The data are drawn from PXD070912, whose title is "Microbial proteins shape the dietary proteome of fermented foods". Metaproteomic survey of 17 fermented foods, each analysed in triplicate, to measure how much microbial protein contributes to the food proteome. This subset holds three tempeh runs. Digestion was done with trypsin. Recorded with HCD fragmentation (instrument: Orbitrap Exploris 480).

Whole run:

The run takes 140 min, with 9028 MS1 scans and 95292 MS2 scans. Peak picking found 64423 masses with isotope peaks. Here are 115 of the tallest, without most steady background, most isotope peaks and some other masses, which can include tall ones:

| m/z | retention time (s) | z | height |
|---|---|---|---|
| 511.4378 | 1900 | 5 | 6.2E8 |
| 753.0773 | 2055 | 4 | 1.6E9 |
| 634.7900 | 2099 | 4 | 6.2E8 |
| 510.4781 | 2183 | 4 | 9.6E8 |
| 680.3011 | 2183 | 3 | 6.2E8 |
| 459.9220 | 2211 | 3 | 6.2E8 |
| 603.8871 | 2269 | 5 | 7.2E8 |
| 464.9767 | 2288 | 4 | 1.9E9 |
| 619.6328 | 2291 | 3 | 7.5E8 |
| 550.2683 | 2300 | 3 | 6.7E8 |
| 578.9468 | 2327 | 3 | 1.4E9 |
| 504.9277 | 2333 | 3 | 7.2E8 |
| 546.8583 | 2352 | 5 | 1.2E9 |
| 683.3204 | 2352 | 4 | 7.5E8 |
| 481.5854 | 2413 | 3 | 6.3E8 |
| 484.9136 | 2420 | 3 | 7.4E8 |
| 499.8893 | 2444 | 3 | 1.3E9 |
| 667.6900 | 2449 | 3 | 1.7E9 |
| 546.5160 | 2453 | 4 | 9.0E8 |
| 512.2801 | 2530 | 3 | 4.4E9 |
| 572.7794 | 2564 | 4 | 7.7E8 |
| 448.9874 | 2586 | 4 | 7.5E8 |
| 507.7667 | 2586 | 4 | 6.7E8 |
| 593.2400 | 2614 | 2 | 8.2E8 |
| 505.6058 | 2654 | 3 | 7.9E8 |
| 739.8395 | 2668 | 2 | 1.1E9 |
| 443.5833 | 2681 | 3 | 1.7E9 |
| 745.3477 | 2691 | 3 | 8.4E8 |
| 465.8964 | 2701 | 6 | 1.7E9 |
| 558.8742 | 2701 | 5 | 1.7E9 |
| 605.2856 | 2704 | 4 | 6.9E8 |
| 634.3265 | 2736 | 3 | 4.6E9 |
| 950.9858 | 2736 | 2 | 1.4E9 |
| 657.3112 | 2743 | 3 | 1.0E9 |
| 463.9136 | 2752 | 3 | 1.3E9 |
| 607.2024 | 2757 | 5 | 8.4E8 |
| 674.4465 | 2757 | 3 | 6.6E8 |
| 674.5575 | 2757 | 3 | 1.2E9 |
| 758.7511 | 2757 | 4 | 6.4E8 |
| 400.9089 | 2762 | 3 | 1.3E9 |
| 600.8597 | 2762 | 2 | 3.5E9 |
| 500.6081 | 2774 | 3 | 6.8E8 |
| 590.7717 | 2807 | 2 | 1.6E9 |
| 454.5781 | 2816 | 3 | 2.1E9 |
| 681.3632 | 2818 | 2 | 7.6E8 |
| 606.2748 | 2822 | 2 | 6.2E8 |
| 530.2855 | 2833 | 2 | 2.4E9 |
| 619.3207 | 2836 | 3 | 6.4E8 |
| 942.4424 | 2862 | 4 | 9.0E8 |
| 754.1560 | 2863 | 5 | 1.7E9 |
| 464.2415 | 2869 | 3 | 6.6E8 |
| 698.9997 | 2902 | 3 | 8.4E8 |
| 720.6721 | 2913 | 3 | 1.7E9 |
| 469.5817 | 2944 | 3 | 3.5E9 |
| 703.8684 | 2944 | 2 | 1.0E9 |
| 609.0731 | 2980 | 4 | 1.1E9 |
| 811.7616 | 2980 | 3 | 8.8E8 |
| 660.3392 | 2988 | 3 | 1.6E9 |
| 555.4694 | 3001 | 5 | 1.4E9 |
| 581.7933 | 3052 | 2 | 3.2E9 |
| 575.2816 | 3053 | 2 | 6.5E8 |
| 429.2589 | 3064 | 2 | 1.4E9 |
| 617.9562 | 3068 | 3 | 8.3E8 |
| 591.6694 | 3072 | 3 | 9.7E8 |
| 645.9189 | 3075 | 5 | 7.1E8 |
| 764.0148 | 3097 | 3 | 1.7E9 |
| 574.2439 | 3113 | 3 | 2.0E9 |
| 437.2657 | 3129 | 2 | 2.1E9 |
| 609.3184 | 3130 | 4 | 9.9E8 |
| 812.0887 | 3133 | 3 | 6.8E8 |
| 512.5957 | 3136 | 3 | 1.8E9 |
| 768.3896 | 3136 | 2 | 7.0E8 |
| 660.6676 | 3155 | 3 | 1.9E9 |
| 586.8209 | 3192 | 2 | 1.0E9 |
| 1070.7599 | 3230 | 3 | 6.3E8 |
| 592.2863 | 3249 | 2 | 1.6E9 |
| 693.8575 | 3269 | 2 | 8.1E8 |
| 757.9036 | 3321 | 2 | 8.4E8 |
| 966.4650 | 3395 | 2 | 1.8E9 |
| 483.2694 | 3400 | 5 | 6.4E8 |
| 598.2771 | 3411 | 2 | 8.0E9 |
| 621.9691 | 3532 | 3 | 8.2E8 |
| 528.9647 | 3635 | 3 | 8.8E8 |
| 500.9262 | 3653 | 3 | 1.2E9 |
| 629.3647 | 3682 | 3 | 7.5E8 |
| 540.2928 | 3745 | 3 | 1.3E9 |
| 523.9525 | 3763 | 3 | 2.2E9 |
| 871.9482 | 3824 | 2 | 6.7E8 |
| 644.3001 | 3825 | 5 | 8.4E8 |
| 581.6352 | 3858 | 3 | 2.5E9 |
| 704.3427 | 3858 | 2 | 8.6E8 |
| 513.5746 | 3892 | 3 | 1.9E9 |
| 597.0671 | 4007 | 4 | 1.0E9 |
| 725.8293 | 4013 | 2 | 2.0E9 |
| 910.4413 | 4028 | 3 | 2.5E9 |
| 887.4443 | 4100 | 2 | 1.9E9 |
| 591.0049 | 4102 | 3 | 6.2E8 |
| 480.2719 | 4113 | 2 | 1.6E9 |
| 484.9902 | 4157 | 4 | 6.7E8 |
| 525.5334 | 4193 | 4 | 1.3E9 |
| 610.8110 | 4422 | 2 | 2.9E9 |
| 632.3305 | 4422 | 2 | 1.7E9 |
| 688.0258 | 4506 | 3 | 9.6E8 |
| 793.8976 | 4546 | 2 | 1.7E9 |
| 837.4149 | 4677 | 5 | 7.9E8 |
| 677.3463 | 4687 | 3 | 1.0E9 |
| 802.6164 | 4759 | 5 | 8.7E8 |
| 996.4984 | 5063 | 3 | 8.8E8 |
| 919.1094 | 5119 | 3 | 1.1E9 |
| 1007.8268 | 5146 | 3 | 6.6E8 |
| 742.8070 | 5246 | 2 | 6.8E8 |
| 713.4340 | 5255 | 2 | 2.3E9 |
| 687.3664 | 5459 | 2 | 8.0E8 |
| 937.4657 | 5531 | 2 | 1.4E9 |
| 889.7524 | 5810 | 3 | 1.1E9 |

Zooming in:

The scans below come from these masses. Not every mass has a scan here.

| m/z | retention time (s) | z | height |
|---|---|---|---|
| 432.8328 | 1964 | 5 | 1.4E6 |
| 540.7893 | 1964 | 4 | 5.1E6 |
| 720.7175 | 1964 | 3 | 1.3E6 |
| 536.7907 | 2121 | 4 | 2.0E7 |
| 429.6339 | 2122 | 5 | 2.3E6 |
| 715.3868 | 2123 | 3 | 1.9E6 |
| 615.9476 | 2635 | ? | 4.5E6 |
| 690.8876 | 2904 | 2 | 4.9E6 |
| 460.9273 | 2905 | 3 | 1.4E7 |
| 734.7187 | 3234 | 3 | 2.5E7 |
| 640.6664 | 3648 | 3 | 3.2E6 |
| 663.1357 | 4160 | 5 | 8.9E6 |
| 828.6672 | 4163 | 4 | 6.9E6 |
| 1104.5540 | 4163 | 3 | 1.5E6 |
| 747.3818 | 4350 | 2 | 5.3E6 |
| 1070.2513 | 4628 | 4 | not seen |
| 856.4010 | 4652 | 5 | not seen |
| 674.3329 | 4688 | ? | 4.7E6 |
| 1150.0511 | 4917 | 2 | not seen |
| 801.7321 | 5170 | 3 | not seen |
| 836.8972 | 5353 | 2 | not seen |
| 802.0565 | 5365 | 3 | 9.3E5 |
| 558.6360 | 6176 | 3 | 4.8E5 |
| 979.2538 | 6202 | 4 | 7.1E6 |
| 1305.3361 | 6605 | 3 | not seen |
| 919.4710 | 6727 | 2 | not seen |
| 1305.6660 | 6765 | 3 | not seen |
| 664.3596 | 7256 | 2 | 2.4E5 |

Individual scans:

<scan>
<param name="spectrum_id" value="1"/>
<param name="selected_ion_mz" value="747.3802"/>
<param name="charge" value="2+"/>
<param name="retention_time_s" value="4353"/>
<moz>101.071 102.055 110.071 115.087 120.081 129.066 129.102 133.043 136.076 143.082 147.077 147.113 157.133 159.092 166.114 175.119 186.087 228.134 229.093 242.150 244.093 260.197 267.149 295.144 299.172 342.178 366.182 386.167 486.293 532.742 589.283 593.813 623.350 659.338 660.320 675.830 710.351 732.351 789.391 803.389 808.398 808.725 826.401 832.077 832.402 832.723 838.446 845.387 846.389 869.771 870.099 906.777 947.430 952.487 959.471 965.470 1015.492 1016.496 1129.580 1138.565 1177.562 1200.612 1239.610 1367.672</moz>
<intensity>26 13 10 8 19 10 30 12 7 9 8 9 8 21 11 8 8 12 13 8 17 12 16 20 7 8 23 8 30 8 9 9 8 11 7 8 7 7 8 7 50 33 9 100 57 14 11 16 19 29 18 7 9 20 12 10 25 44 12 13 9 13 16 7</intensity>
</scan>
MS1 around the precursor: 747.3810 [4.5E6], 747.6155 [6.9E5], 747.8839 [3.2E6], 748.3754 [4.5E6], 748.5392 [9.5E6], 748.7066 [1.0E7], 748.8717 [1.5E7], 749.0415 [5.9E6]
Marked peaks:
101.071: imm. Q
1015.492: y9
366.182: b3
295.144: b2
120.081: imm. F
845.387: y7
267.149: a2
102.055: imm. E
175.119: y1
Proposed peptides:
1) FFAIGINAENNQR | 0.75
2) none of these | 0.25

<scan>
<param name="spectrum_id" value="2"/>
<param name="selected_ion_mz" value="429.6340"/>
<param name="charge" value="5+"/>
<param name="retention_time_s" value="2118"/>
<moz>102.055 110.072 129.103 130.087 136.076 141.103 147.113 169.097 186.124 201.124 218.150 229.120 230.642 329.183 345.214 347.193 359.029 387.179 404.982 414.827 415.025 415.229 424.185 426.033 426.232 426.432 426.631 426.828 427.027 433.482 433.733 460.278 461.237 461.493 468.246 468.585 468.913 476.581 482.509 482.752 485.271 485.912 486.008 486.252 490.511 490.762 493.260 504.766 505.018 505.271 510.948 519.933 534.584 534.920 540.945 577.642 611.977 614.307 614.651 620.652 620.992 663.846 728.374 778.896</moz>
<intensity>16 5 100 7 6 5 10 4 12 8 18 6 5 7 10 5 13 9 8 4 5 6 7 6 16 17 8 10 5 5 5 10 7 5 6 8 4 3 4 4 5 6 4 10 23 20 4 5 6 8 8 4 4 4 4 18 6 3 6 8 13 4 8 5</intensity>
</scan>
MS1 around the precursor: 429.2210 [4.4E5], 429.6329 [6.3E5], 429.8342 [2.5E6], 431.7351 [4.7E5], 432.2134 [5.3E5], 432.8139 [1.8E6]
Marked peaks:
129.103: y1-18
218.150: y2
577.642: y15^3
426.432: precursor-17^5 isotope
426.232: precursor-17^5
102.055: imm. E
620.992: y16^3 isotope
186.124: b2
345.214: y6^2
147.113: y1
460.278: y4
426.828: precursor-17^5 3rd isotope
201.124: y2-17
510.948: y13^3
728.374: b13^2
426.631: precursor-17^5 2nd isotope
620.652: y16^3
130.087: y1-17
329.183: y3-18
485.912: b13^3
426.033: precursor-18^5
468.246: y12^3
347.193: y3
485.271: b5
778.896: b14^2
230.642: y4^2
663.846: b12^2
169.097: b2-17
614.307: b6
Proposed peptides:
1) GKVEAEKARPMEETKLEAK | 0.99

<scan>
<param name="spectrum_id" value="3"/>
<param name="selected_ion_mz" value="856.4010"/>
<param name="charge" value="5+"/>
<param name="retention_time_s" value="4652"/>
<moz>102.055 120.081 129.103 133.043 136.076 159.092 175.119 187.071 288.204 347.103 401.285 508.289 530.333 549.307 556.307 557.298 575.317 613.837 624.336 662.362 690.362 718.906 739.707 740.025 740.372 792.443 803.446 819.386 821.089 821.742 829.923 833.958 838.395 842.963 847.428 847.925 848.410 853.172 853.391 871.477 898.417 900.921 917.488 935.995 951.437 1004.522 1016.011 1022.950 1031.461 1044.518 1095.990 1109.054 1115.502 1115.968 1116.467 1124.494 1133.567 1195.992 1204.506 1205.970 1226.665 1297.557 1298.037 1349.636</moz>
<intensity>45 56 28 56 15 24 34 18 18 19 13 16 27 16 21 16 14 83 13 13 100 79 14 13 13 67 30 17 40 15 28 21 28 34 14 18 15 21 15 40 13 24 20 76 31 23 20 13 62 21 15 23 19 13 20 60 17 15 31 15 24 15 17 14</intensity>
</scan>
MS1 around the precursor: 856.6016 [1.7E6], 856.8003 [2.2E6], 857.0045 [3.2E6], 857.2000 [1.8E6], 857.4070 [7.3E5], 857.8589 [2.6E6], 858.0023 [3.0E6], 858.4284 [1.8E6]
Marked peaks:
690.362: y5
613.837: b12^2
718.906: b14^2
935.995: b18^2
792.443: b15^2
1031.461: y16^2
1124.494: y18^2
133.043: imm. C(cam)
120.081: imm. F
102.055: imm. E
871.477: b17^2
175.119: y1
842.963: b16^2
951.437: y15^2
1204.506: y19^2
803.446: y6
129.103: a2
530.333: y4
1226.665: b12
900.921: y14^2
1004.522: y8
1109.054: b21^2
1044.518: b20^2
833.958: b16-18^2
917.488: y7
1116.467: y18-17^2 isotope
1016.011: b19^2
347.103: int. GEC(+57.02)
1115.502: y18-18^2
187.071: int. GE
288.204: y2
1133.567: y9
819.386: y13^2
557.298: b11^2
508.289: b5
1297.557: y21^2
1095.990: y17^2
1195.992: y19-17^2
136.076: imm. Y
739.707: b21^3
1349.636: y11
662.362: b13^2
624.336: b18^3
1115.968: y18-17^2
401.285: y3
1022.950: y16-17^2
Proposed peptides:
1) GVTHLKPGDHALPIFTGEC(+57.02)GEC(+57.02)TYC(+57.02)KSEESNLC(+57.02)ELLR | 0.99

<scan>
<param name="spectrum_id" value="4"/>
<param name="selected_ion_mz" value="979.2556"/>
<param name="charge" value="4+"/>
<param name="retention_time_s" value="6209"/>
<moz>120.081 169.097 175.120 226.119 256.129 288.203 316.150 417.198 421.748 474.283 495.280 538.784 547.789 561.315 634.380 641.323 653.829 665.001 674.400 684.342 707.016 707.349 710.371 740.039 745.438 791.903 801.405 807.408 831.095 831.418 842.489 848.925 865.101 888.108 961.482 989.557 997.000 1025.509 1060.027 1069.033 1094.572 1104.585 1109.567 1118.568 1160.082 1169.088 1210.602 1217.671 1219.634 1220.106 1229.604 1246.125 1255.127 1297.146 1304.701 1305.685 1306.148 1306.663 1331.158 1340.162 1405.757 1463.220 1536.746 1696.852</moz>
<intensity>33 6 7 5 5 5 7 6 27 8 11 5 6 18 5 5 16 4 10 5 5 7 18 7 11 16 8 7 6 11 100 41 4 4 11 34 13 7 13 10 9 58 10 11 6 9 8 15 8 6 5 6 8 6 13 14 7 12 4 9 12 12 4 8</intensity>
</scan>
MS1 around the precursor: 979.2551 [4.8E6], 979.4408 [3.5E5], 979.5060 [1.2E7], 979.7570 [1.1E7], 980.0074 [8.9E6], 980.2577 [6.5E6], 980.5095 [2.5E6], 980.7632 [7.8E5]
Marked peaks:
842.489: y7
1104.585: y9
848.925: b15^2
989.557: y8
120.081: imm. F
421.748: y7^2
561.315: y4
710.371: b13^2
791.903: b14^2
653.829: b12^2
1217.671: y10
997.000: b18^2
1304.701: y11
1060.027: b20-18^2
1405.757: y12
1463.220: b28^2
1306.663: b12
961.482: b17^2
1118.568: b21^2
495.280: y8^2
745.438: y6
1069.033: b20^2
674.400: y5
1340.162: b26-18^2
1094.572: b10
1169.088: b22^2
1696.852: b15
1255.127: b24^2
1210.602: b23-18^2
474.283: y3
175.120: y1
1025.509: b19^2
316.150: int. SLD
1297.146: b25-17^2
169.097: int. PA
547.789: b10^2
1160.082: b22-18^2
417.198: int. TSLD
1246.125: b24-18^2
226.119: int. PQ
538.784: b10-18^2
634.380: b5
641.323: b17^3
288.203: y2
1536.746: b29^2
665.001: b18^3
Proposed peptides:
1) LRHNIGQTSSPDIYNPQAGSVTTATSLDFPALSWLR | 0.99

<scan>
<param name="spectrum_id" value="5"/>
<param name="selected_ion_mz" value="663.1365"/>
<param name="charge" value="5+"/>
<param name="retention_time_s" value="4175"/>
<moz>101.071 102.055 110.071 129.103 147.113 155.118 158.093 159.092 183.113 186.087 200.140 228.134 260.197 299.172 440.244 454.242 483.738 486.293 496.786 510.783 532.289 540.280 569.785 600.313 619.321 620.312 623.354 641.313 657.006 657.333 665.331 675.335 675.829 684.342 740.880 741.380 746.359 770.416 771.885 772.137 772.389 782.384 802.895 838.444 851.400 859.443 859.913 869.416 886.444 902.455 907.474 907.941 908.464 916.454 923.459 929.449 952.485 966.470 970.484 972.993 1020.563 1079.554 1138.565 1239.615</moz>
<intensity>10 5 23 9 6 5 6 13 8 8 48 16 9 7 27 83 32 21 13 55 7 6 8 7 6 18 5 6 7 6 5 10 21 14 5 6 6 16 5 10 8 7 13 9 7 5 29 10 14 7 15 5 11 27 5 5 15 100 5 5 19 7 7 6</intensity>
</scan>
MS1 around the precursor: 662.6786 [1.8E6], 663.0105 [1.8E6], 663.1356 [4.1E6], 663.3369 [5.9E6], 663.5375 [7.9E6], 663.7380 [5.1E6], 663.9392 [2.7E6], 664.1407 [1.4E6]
Marked peaks:
200.140: a2
859.913: b16^2
916.454: b17^2
110.071: imm. H
675.829: y11-17^2
486.293: y4
620.312: y10^2
228.134: b2
952.485: y8
886.444: y23^3
684.342: y11^2
159.092: imm. W
802.895: b14^2
101.071: imm. Q
675.335: y11-18^2
129.103: y1-18
260.197: y2
838.444: y7
569.785: y9^2
299.172: int. LNA
851.400: b16-17^2
1138.565: y9
1239.615: y10
147.113: y1
741.380: y12^2 isotope
929.449: y24^3
740.880: y12^2
972.993: b18^2
907.941: b17-17^2
623.354: y5
102.055: imm. E
Proposed peptides:
1) NLNALEPDHRVESEGGLIQTWNSQHPELK | 0.98

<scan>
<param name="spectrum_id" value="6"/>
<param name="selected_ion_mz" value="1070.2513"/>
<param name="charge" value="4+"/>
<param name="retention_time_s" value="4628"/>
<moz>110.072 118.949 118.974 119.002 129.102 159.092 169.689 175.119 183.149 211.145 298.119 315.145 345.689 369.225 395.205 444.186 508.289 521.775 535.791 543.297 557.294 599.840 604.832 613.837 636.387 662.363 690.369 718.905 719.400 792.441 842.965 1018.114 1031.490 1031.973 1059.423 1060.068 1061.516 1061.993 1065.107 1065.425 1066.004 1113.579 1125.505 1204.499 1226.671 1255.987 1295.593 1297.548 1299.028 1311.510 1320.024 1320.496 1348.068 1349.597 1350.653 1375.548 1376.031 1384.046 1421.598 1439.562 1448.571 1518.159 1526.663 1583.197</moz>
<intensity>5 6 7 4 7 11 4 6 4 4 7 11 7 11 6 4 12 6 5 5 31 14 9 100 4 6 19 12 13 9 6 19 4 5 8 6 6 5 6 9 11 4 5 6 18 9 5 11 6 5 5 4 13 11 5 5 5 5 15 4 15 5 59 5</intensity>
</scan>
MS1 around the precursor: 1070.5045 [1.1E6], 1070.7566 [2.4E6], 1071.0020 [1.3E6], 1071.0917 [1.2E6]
Same neutral mass as scan 3, at another charge and at about the same time. Recurring here: that scan's b13^2, b14^2, b15^2, b16^2, y1, y5, y19^2 and y21^2.
Marked peaks:
613.837: b12^2
1526.663: y25^2
557.294: b11^2
1018.114: y25^3
690.369: y5
1226.671: b12
1421.598: y23^2
719.400: b14^2 isotope
1348.068: y22^2
718.905: b14^2
508.289: b5
1066.004: precursor-17^4
1297.548: y21^2
792.441: b15^2
604.832: b12-18^2
129.102: a2
345.689: y5^2
521.775: b10^2
662.363: b13^2
842.965: b16^2
175.119: y1
395.205: b4
1204.499: y19^2
1583.197: y26^2
1518.159: y25-17^2
110.072: imm. H
636.387: b6
183.149: int. LP-28
1113.579: b11
211.145: int. LP
Proposed peptides:
1) GVTHLKPGDHALPIFTGEC(+57.02)GEC(+57.02)TYC(+57.02)KSEESNLC(+57.02)ELLR | 0.90

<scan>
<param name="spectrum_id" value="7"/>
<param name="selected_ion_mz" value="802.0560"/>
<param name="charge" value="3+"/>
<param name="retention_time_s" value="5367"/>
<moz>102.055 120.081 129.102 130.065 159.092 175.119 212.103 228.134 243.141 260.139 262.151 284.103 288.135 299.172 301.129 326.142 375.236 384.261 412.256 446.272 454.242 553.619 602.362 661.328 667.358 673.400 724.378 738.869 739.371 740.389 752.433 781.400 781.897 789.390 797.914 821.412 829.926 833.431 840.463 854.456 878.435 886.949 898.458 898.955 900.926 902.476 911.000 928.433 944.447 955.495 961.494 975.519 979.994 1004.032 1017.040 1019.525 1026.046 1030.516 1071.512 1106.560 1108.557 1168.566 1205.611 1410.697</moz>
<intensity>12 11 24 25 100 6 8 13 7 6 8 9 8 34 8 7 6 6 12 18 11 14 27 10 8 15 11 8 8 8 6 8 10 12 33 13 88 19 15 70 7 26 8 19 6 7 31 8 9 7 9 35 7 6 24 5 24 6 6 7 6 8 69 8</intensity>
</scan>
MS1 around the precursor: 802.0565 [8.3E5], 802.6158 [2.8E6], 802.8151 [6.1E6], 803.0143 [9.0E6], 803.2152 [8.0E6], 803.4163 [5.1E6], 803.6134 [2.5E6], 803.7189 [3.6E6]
Marked peaks:
789.390: y8
120.081: imm. F
661.328: y7
928.433: b9
739.371: y14^2 isotope
262.151: y2
738.869: y14^2
902.476: y9
1106.560: y11
175.119: y1
Proposed peptides:
1) C(+57.02)GQVQGNLAPC(+57.02)LGFLQN(+0.98)GGAVSR | 0.80
2) none of these | 0.20

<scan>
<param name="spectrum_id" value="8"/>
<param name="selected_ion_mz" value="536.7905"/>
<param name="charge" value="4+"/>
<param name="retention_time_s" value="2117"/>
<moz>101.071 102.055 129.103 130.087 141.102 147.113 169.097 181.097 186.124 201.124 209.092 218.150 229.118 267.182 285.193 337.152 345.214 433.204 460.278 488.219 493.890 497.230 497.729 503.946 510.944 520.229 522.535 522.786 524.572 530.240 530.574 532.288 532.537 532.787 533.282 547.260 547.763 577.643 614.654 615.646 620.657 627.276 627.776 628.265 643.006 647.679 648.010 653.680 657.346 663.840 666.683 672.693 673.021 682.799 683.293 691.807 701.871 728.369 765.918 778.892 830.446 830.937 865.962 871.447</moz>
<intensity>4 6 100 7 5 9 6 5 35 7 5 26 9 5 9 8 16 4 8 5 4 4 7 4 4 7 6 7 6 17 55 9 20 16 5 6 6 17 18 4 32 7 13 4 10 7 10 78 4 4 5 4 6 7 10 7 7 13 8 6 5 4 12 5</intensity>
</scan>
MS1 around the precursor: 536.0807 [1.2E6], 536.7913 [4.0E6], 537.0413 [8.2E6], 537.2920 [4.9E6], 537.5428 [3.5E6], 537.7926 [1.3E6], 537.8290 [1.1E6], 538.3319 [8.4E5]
The same neutral mass as scan 2, in a different charge state and at about the same time. Shared peaks include scan 2's b13^2, b14^2, y1, y2, y4, y6^2, y15^3 and y16^3.
Marked peaks:
129.103: y1-18
653.680: y17^3
186.124: b2
620.657: y16^3
218.150: y2
532.537: precursor-17^4
577.643: y15^3
345.214: y6^2
532.787: precursor-17^4 isotope
728.369: b13^2
865.962: y15^2
643.006: b17^3
229.118: int. VE
532.288: precursor-18^4
147.113: y1
285.193: b3
460.278: y4
765.918: y13^2
701.871: y12^2
522.786: y18^4 isotope
130.087: y1-17
201.124: y2-17
169.097: b2-17
102.055: imm. E
522.535: y18^4
778.892: b14^2
267.182: b3-18
666.683: b18^3
830.446: y14^2
657.346: y11-18^2
663.840: b12^2
Proposed peptides:
1) GKVEAEKARPMEETKLEAK | 0.99

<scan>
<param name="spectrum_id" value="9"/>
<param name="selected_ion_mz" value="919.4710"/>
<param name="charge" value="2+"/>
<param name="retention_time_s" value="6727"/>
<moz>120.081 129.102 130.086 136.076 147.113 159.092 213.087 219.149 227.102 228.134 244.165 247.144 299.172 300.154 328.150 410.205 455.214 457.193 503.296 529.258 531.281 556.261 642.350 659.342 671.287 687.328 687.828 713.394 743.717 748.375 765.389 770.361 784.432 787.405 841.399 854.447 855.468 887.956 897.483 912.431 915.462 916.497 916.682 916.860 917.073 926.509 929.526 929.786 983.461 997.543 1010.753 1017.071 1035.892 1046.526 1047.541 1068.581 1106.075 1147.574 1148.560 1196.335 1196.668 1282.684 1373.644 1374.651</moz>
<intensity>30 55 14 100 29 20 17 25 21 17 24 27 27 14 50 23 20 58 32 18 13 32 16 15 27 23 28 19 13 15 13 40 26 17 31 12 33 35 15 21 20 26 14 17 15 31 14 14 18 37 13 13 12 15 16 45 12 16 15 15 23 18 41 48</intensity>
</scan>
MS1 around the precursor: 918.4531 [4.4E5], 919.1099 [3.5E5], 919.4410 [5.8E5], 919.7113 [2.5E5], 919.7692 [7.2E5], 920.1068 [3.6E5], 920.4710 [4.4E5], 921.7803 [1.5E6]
Marked peaks:
457.193: b4
129.102: y1-18
328.150: b3
1068.581: y13
770.361: b7
997.543: y12
855.468: y10
556.261: b5
926.509: y11
841.399: b8
147.113: y1
671.287: b6
784.432: y9
244.165: y2
912.431: b9
713.394: y8
983.461: b10
1282.684: y15
130.086: y1-17
300.154: a3
Proposed peptides:
1) (+42.01)-ADVEVDVAAAAAAAAAGQPK | 0.99
Likely also present: VFYLAGNPDIEYPETMQQQQQQK/3 at m/z 919.11, with b2 247.144, b3 410.205, b7 765.389, y6 787.405, y7 915.462, y11 1373.644

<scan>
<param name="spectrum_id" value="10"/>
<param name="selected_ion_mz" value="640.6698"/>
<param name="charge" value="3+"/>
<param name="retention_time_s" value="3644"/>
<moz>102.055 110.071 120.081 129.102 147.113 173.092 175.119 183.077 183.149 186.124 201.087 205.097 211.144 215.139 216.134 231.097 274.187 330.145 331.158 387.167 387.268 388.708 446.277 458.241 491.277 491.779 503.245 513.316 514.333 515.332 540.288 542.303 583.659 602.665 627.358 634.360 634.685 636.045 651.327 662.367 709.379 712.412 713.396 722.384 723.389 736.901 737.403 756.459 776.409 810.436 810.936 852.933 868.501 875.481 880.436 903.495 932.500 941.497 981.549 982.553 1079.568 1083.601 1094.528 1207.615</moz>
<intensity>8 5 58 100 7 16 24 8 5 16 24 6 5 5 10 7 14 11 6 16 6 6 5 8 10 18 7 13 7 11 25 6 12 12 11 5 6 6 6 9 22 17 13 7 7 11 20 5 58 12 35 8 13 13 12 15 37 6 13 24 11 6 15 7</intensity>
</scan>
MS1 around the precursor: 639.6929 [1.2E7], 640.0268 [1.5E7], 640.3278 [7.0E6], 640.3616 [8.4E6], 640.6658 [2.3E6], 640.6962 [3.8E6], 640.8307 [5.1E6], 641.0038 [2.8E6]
Marked peaks:
129.102: y1-18
120.081: imm. F
709.379: y12^2
1094.528: y9
880.436: y7
216.134: b2
852.933: y15^2
1207.615: y10
147.113: y1
503.245: b5
651.327: y5
331.158: b3
941.497: b9
110.071: imm. H
Proposed peptides:
1) SKDTAPLIDVTQHGYFK | 0.99
Likely also present: EAFGVNM(+15.99)QIVR/2 at m/z 640.33, with y1 175.119, b2 201.087, y2 274.187, y4 515.332, y5 662.367, y6 776.409, y7 875.481, y8 932.500, y9 1079.568

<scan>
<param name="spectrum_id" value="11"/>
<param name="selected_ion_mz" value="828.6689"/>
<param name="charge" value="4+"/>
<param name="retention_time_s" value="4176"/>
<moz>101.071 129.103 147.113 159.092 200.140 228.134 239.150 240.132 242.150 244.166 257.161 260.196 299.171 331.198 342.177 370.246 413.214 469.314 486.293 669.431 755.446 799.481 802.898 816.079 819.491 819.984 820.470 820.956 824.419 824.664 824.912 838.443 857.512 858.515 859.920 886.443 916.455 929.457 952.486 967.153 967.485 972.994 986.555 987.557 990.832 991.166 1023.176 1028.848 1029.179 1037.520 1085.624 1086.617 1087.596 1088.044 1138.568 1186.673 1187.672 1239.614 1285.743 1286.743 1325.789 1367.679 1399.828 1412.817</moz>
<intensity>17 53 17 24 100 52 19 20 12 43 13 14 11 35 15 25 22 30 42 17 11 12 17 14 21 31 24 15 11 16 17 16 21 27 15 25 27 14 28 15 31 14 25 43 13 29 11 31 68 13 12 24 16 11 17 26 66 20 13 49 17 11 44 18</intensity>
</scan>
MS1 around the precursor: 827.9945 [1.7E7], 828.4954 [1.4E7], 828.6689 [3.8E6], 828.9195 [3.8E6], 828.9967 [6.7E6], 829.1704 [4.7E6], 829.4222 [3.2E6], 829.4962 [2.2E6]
The same neutral mass as scan 5, at another charge and at about the same time. Shared peaks include scan 5's y2, y4, y7, y8, y9, y10, y23^3 and y24^3.
Marked peaks:
200.140: a2
1029.179: y27^3 isotope
129.103: y1-18
228.134: b2
486.293: y4
1028.848: y27^3
967.485: y25^3 isotope
991.166: y26^3 isotope
952.486: y8
916.455: b17^2
886.443: y23^3
159.092: imm. W
413.214: b4
1239.614: y10
802.898: b14^2
1138.568: y9
101.071: imm. Q
824.912: precursor-17^4 2nd isotope
147.113: y1
824.664: precursor-17^4 isotope
838.443: y7
967.153: y25^3
342.177: b3
859.920: b16^2
260.196: y2
929.457: y24^3
972.994: b18^2
990.832: y26^3
824.419: precursor-17^4
299.171: int. LNA
1367.679: y11
Proposed peptides:
1) NLNALEPDHRVESEGGLIQTWNSQHPELK | 0.99

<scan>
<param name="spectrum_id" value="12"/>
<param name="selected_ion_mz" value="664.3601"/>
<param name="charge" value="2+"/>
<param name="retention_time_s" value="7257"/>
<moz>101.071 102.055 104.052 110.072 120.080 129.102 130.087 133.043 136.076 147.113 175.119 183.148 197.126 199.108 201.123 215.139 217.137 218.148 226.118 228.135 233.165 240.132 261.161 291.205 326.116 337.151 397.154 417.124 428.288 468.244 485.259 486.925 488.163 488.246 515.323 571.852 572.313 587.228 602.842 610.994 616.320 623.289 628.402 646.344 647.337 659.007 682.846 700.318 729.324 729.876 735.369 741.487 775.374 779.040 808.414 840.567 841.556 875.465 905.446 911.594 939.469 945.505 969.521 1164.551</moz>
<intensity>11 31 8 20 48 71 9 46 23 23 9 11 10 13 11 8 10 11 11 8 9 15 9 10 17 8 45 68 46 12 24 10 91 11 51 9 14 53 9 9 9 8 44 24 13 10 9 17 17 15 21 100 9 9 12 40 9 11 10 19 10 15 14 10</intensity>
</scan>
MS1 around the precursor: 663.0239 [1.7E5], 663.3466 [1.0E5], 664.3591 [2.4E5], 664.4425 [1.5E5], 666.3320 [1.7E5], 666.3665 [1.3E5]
Marked peaks:
741.487: y7
488.163: b4
129.102: y1-18
417.124: b3
587.228: b5
515.323: y5
428.288: y4
133.043: imm. C(cam)
628.402: y6
840.567: y8
147.113: y1
911.594: y9
700.318: b6
218.148: y2
201.123: y2-17
130.087: y1-17
Proposed peptides:
1) C(+39.99)LC(+57.02)AVLLSPLAK | 0.75
2) none of these | 0.25

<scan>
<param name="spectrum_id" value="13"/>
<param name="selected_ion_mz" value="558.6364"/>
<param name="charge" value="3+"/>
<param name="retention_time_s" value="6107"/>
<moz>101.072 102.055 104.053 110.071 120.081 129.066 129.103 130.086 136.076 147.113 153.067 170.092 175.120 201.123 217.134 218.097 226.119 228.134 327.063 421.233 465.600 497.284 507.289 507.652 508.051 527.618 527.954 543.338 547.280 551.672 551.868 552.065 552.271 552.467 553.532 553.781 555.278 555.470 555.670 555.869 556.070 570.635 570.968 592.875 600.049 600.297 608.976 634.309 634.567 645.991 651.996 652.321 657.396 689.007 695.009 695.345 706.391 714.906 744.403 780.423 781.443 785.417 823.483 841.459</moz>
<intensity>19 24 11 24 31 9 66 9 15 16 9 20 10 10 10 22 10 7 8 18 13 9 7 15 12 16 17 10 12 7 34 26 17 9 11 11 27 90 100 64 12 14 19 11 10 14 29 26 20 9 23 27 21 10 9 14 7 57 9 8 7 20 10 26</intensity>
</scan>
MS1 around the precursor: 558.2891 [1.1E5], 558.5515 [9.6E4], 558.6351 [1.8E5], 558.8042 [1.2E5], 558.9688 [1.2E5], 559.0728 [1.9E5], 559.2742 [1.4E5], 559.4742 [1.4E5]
Marked peaks:
129.103: y1-18
714.906: y12^2
102.055: imm. E
218.097: a2
657.396: y11^2
101.072: imm. Q
147.113: y1
600.297: b10^2
592.875: y10^2
104.053: imm. M
543.338: y9^2
130.086: y1-17
780.423: y13^2
706.391: y12-17^2
Proposed peptides:
1) NMDEVLRVIESLQK | 0.90

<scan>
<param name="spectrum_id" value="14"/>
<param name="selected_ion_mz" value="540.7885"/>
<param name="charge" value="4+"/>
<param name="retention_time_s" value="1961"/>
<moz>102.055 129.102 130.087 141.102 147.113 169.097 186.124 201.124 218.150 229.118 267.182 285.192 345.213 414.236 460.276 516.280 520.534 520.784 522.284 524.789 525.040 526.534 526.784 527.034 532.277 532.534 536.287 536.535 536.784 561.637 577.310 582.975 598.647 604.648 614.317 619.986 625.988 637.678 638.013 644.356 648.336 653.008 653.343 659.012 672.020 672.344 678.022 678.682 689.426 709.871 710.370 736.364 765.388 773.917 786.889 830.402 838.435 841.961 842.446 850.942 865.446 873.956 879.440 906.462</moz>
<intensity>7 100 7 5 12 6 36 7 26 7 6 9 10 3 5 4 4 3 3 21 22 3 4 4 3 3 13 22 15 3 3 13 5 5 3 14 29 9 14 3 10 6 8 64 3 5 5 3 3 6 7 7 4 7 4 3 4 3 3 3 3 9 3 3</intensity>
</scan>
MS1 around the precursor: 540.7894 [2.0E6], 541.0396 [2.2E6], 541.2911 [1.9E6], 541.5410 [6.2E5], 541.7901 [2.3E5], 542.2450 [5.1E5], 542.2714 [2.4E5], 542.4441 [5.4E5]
Relative to scan 2, this peptide measures about 15.99 Da heavier. The peaks in common include that scan's b2, b6, y1, y2, y4 and y6^2. Moved by the same mass, divided by the ion's charge: scan 2's b13^2 to 736.364, b14^2 to 786.889, y13^3 to 516.280, y15^3 to 582.975, y16^3 to 625.988.
Marked peaks:
129.102: y1-18
659.012: y17^3
186.124: b2
625.988: y16^3
218.150: y2
525.040: precursor-64^4 isotope
536.535: precursor-17^4
524.789: precursor-64^4
536.784: precursor-17^4 isotope
536.287: precursor-18^4
582.975: y15^3
147.113: y1
345.213: y6^2
648.336: b17^3
873.956: y15^2
285.192: b3
229.118: int. VE
102.055: imm. E
130.087: y1-17
773.917: y13^2
201.124: y2-17
736.364: b13^2
710.370: y12^2 isotope
169.097: b2-17
267.182: b3-18
709.871: y12^2
460.276: y4
526.784: y18^4 isotope
527.034: y18^4 2nd isotope
786.889: b14^2
838.435: y14^2
516.280: y13^3
526.534: y18^4
672.020: b18^3
865.446: y15-17^2
850.942: b15^2
614.317: b6
689.426: y6
841.961: y15-64^2
414.236: b4
Proposed peptides:
1) GKVEAEKARPM(+15.99)EETKLEAK | 0.99

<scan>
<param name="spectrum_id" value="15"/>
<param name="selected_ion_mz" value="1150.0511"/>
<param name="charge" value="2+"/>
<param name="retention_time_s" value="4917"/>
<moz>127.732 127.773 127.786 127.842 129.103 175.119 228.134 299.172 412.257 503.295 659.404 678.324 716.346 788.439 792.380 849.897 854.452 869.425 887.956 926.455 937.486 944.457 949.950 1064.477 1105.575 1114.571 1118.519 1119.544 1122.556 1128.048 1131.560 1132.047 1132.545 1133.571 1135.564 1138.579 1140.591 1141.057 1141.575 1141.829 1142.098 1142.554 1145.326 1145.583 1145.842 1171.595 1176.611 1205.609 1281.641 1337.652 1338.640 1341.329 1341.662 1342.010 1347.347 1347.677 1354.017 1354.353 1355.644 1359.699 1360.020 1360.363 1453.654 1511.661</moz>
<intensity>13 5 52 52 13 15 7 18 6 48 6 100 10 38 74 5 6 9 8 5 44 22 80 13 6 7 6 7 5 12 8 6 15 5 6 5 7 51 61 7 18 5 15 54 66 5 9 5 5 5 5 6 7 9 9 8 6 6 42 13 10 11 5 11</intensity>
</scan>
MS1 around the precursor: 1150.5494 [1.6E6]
Marked peaks:
678.324: y12^2
949.950: y17^2
792.380: y14^2
1355.644: y12
788.439: y7
944.457: b9
175.119: y1
1511.661: b14
716.346: b7
1118.519: y10-17
659.404: y6
1135.564: y10
926.455: b9-18
1453.654: y13-17
849.897: y15^2
Proposed peptides:
1) ITADSLDLDGYTMDEALGSRR | 0.90

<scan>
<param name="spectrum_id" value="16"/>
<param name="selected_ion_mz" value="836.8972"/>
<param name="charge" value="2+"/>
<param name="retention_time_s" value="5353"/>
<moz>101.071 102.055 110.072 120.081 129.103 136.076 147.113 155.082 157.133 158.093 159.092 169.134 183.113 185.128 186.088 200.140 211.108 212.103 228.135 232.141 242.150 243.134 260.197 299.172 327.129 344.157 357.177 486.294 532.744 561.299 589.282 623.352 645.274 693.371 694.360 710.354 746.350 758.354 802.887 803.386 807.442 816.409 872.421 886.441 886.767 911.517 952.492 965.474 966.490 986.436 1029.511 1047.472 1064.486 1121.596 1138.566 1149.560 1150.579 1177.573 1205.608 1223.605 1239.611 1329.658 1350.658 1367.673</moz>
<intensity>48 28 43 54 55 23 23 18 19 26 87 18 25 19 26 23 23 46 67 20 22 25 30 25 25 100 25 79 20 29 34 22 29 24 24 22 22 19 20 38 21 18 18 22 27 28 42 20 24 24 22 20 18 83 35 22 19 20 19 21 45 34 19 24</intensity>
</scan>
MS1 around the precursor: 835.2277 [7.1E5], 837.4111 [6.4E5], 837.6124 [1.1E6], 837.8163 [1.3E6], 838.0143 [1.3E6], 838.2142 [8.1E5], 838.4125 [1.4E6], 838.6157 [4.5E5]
Marked peaks:
344.157: y3
159.092: imm. W
1329.658: b12
102.055: imm. E
327.129: y3-17
243.134: b2
1029.511: b10
Proposed peptides:
1) IESEGGLIETWNPNN | 0.25
2) none of these | 0.75

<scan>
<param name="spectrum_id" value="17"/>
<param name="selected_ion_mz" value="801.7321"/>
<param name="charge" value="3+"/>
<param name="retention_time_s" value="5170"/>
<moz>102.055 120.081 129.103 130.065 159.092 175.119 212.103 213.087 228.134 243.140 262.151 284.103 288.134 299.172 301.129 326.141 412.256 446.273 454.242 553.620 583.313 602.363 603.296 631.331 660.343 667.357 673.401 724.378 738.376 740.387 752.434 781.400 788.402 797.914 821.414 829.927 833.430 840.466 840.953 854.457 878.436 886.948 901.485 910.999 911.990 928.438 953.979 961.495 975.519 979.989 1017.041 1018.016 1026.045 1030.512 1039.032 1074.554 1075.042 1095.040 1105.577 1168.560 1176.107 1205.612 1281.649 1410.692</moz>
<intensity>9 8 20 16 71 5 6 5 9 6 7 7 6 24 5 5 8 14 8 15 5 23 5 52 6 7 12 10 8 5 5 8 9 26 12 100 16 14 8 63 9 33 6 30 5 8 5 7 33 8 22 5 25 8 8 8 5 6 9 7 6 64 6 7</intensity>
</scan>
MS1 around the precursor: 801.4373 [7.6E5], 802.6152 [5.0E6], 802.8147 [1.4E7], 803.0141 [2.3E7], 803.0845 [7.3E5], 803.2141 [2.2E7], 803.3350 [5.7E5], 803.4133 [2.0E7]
Marked peaks:
788.402: y8
1105.577: y11
738.376: y14^2
120.081: imm. F
928.438: b9
262.151: y2
901.485: y9
660.343: y7
175.119: y1
Proposed peptides:
1) C(+57.02)GQVQGNLAPC(+57.02)LGFLQNGGAVSR | 0.90
Likely also present: LNALKPDNRIESEGGLIETWNPNNKPFQC(+57.02)AGVALSR/5 at m/z 802.61, with b2 228.134, b3 299.172, b4 412.256, y4 446.273, y6 602.363, y7 673.401, b7 752.434, y8 833.430, y9 961.495, y11 1205.612

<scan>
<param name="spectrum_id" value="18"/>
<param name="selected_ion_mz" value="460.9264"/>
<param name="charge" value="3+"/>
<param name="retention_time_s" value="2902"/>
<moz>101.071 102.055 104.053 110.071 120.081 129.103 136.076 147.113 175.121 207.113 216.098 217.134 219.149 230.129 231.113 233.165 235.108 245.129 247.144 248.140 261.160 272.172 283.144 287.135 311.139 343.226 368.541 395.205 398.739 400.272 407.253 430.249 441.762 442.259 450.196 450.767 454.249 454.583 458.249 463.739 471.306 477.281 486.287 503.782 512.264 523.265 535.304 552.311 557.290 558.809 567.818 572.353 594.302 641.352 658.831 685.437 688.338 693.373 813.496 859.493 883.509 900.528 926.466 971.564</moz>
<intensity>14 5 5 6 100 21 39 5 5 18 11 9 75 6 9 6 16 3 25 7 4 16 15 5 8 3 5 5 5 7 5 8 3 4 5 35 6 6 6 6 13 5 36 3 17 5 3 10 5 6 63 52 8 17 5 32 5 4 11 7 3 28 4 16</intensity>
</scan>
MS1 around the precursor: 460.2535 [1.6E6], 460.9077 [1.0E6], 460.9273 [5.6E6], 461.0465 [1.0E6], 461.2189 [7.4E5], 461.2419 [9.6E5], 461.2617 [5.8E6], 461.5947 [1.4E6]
Marked peaks:
120.081: imm. F
219.149: a2
567.818: y10^2
572.353: y5
136.076: imm. Y
486.287: y9^2
450.767: y8^2
685.437: y6
900.528: y8
247.144: b2
207.113: int. YA-28
641.352: y11^2
235.108: int. YA
971.564: y9
272.172: y2
283.144: int. FY-28
101.071: imm. Q
471.306: y4
813.496: y7
216.098: int. SQ
311.139: int. FY
400.272: y3
558.809: y10-18^2
175.121: y1
450.196: int. YASQ
287.135: int. ASQ
398.739: y7-17^2
477.281: y9-18^2
407.253: y7^2
442.259: y8-17^2
343.226: y6^2
441.762: y8-18^2
883.509: y8-17
Proposed peptides:
1) VFYASQITAKPR | 0.99

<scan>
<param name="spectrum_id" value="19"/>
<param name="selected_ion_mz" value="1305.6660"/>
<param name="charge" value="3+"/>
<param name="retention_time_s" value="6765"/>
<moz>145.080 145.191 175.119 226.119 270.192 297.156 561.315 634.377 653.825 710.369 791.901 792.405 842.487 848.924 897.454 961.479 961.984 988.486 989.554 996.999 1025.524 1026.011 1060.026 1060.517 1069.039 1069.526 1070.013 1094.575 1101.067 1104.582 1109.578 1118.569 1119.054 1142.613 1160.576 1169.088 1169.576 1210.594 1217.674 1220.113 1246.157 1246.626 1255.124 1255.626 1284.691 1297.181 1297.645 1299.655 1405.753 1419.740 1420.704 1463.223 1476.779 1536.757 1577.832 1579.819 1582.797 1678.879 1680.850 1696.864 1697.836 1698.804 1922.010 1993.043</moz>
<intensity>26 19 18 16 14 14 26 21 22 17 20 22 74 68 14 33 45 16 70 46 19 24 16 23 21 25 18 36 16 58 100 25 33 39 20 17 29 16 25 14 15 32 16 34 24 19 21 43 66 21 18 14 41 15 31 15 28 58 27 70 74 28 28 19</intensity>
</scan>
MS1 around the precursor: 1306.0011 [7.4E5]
Marked peaks:
1109.578: y21^2
842.487: y7
989.554: y8
1696.864: b15
848.924: b15^2
1405.753: y12
1104.582: y9
1678.879: y15
996.999: b18^2
961.984: b17^2 isotope
1299.655: precursor-17^3
1476.779: y13
1094.575: b10
1255.626: b24^2 isotope
961.479: b17^2
1246.626: b24-17^2
1577.832: y14
1922.010: y18
1582.797: b14
561.315: y4
1118.569: b21^2
1217.674: y10
1060.517: b20-17^2
653.825: b12^2
792.405: b14^2 isotope
634.377: b5
1419.740: b13
1069.039: b20^2
791.901: b14^2
1160.576: b22-17^2
1993.043: y19
1025.524: b19^2
175.119: y1
1169.088: b22^2
710.369: b13^2
226.119: int. PQ
1210.594: b23-18^2
988.486: b18-17^2
1060.026: b20-18^2
1101.067: y21-17^2
1255.124: b24^2
1536.757: b29^2
297.156: int. PQA
1463.223: b28^2
270.192: b2
897.454: b16^2
Proposed peptides:
1) LRHNIGQTSSPDIYNPQAGSVTTATSLDFPALSWLR isolated at M+1 | 0.90

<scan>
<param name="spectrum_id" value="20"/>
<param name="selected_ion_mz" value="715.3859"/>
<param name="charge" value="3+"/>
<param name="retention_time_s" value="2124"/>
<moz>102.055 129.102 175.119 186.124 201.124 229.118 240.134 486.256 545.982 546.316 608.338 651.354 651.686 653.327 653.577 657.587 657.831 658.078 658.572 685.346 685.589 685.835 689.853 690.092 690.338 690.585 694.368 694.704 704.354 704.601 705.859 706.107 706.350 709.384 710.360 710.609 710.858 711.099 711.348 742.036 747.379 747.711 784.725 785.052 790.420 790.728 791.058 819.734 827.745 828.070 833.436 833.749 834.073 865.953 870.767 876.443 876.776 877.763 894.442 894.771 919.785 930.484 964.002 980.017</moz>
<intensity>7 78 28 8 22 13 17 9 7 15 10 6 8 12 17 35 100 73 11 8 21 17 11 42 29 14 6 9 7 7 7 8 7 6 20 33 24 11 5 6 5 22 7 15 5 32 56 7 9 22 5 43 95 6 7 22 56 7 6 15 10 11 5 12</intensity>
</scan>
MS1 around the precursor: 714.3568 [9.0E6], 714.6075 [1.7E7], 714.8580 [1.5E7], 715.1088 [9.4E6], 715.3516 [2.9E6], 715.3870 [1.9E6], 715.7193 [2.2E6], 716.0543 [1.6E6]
Marked peaks:
129.102: y1-18
201.124: y2-17
980.017: y17^2
930.484: y16^2
186.124: b2
102.055: imm. E
865.953: y15^2
709.384: precursor-18^3
964.002: b17^2
Proposed peptides:
1) GKVEAEKARPMEETKLEAK | 0.60
2) none of these | 0.40

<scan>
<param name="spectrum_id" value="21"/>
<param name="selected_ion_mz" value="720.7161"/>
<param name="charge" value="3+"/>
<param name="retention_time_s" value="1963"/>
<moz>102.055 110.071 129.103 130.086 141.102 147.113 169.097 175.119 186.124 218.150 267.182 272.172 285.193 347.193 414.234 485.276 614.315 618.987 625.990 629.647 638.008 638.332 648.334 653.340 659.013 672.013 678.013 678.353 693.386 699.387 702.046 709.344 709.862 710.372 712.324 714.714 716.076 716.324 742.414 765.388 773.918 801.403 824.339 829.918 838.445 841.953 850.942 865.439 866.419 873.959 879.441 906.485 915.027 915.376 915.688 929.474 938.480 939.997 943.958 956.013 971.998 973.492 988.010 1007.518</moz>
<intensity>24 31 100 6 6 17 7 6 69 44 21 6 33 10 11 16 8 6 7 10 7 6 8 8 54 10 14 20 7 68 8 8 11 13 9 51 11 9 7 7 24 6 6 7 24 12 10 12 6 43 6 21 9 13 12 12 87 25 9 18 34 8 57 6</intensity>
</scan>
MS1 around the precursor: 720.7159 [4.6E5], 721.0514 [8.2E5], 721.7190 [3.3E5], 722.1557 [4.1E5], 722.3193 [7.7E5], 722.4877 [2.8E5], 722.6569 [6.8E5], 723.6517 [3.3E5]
The same neutral mass as scan 14, in a different charge state and at about the same time. The peaks in common include that scan's b15^2, y1, y2, y13^2, y14^2, y15^2, y16^3 and y17^3.
Marked peaks:
129.103: y1-18
938.480: y16^2
186.124: b2
699.387: precursor-64^3
988.010: y17^2
659.013: y17^3
714.714: precursor-18^3
218.150: y2
873.959: y15^2
971.998: b17^2
285.193: b3
838.445: y14^2
102.055: imm. E
773.918: y13^2
906.485: y16-64^2
267.182: b3-18
956.013: y17-64^2
147.113: y1
485.276: b5
841.953: y15-64^2
929.474: y16-18^2
865.439: y15-17^2
414.234: b4
850.942: b15^2
347.193: y3
614.315: b6
625.990: y16^3
742.414: b7
169.097: b2-17
1007.518: b18^2
130.086: y1-17
Proposed peptides:
1) GKVEAEKARPM(+15.99)EETKLEAK | 0.99

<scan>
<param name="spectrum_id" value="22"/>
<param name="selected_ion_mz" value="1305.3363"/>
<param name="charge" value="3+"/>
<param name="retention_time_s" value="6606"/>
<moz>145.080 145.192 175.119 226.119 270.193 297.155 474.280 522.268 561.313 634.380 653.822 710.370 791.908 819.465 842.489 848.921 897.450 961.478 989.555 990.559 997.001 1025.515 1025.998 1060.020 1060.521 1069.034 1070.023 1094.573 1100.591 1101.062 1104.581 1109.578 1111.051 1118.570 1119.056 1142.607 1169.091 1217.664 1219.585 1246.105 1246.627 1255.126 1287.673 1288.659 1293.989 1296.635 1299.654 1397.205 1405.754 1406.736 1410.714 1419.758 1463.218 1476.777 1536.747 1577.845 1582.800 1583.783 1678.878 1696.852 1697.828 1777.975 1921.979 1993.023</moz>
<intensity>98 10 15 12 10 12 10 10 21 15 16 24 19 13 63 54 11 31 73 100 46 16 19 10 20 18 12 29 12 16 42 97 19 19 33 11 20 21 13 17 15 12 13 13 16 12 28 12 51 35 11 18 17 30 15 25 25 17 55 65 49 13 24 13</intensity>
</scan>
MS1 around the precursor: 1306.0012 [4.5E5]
Same neutral mass as scan 4, at another charge, but 7 min later. The peaks in common include scan 4's y1, y3, y4, y7, y8, y9, y10 and y12.
Marked peaks:
1109.578: y21^2
989.555: y8
1696.852: b15
842.489: y7
1678.878: y15
848.921: b15^2
1405.754: y12
997.001: b18^2
1104.581: y9
961.478: b17^2
1476.777: y13
1094.573: b10
1299.654: precursor-17^3
1577.845: y14
1582.800: b14
1921.979: b17
710.370: b13^2
561.313: y4
1217.664: y10
1060.521: b20-17^2
1169.091: b22^2
791.908: b14^2
1118.570: b21^2
1069.034: b20^2
1419.758: b13
1463.218: b28^2
1246.105: b24-18^2
1025.515: b19^2
1101.062: y21-17^2
653.822: b12^2
175.119: y1
1246.627: b24-17^2
634.380: b5
1536.747: b29^2
1993.023: b18
1777.975: y16
1287.673: y11-17
819.465: b7
1288.659: b12-18
1219.585: b23^2
1100.591: y21-18^2
1397.205: b27-17^2
297.155: int. PQA
226.119: int. PQ
1296.635: b25-18^2
1255.126: b24^2
1410.714: y26^2
897.450: b16^2
270.193: b2
474.280: y3
1060.020: b20-18^2
Proposed peptides:
1) LRHNIGQTSSPDIYNPQAGSVTTATSLDFPALSWLR | 0.99

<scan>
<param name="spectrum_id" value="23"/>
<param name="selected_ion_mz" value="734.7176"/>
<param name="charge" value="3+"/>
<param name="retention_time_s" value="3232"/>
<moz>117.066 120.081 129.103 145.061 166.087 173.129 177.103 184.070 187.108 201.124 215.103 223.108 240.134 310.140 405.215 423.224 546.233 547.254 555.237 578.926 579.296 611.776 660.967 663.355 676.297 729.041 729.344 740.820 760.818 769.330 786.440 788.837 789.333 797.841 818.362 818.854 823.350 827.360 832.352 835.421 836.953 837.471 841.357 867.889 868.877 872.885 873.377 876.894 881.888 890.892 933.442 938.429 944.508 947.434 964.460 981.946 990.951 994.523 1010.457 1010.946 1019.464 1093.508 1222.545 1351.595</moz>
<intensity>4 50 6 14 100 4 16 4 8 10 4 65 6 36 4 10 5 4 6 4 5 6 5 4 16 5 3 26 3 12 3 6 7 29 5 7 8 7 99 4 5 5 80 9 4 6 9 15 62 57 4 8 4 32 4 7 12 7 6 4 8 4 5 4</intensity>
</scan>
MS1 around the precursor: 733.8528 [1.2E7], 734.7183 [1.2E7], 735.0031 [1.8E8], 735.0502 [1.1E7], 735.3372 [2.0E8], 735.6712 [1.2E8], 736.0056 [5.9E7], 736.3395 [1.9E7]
Marked peaks:
187.108: a2
994.523: y19^2
729.041: precursor-17^3
836.953: y16^2
215.103: b2
663.355: y19^3
786.440: y7
Proposed peptides:
1) DVTDVTGDRGVTVTETKVPGR | 0.60
2) none of these | 0.40

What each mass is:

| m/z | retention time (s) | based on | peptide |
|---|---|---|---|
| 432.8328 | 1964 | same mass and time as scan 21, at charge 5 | GKVEAEKARPM(+15.99)EETKLEAK |
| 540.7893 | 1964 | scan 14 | GKVEAEKARPM(+15.99)EETKLEAK |
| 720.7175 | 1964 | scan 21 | GKVEAEKARPM(+15.99)EETKLEAK |
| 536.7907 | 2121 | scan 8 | GKVEAEKARPMEETKLEAK |
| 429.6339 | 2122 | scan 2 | GKVEAEKARPMEETKLEAK |
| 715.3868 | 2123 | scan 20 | GKVEAEKARPMEETKLEAK (uncertain) |
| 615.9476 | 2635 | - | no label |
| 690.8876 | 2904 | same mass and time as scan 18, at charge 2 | VFYASQITAKPR |
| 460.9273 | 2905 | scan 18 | VFYASQITAKPR |
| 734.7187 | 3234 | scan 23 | DVTDVTGDRGVTVTETKVPGR (uncertain) |
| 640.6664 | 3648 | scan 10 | SKDTAPLIDVTQHGYFK |
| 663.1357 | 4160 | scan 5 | NLNALEPDHRVESEGGLIQTWNSQHPELK |
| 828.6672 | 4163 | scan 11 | NLNALEPDHRVESEGGLIQTWNSQHPELK |
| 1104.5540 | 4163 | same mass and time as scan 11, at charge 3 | NLNALEPDHRVESEGGLIQTWNSQHPELK |
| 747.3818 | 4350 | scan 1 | FFAIGINAENNQR (uncertain) |
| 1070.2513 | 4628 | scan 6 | GVTHLKPGDHALPIFTGEC(+57.02)GEC(+57.02)TYC(+57.02)KSEESNLC(+57.02)ELLR |
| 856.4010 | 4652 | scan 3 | GVTHLKPGDHALPIFTGEC(+57.02)GEC(+57.02)TYC(+57.02)KSEESNLC(+57.02)ELLR |
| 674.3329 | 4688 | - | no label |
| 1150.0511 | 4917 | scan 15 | ITADSLDLDGYTMDEALGSRR |
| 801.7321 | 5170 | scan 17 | C(+57.02)GQVQGNLAPC(+57.02)LGFLQNGGAVSR |
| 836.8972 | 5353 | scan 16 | IESEGGLIETWNPNN (only a guess) |
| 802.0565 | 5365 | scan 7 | C(+57.02)GQVQGNLAPC(+57.02)LGFLQN(+0.98)GGAVSR (uncertain) |
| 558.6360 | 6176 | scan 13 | NMDEVLRVIESLQK |
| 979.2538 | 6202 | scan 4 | LRHNIGQTSSPDIYNPQAGSVTTATSLDFPALSWLR |
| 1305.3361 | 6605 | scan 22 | LRHNIGQTSSPDIYNPQAGSVTTATSLDFPALSWLR |
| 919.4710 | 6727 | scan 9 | (+42.01)-ADVEVDVAAAAAAAAAGQPK |
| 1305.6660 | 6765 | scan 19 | LRHNIGQTSSPDIYNPQAGSVTTATSLDFPALSWLR isolated at M+1 |
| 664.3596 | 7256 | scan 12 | C(+39.99)LC(+57.02)AVLLSPLAK (uncertain) |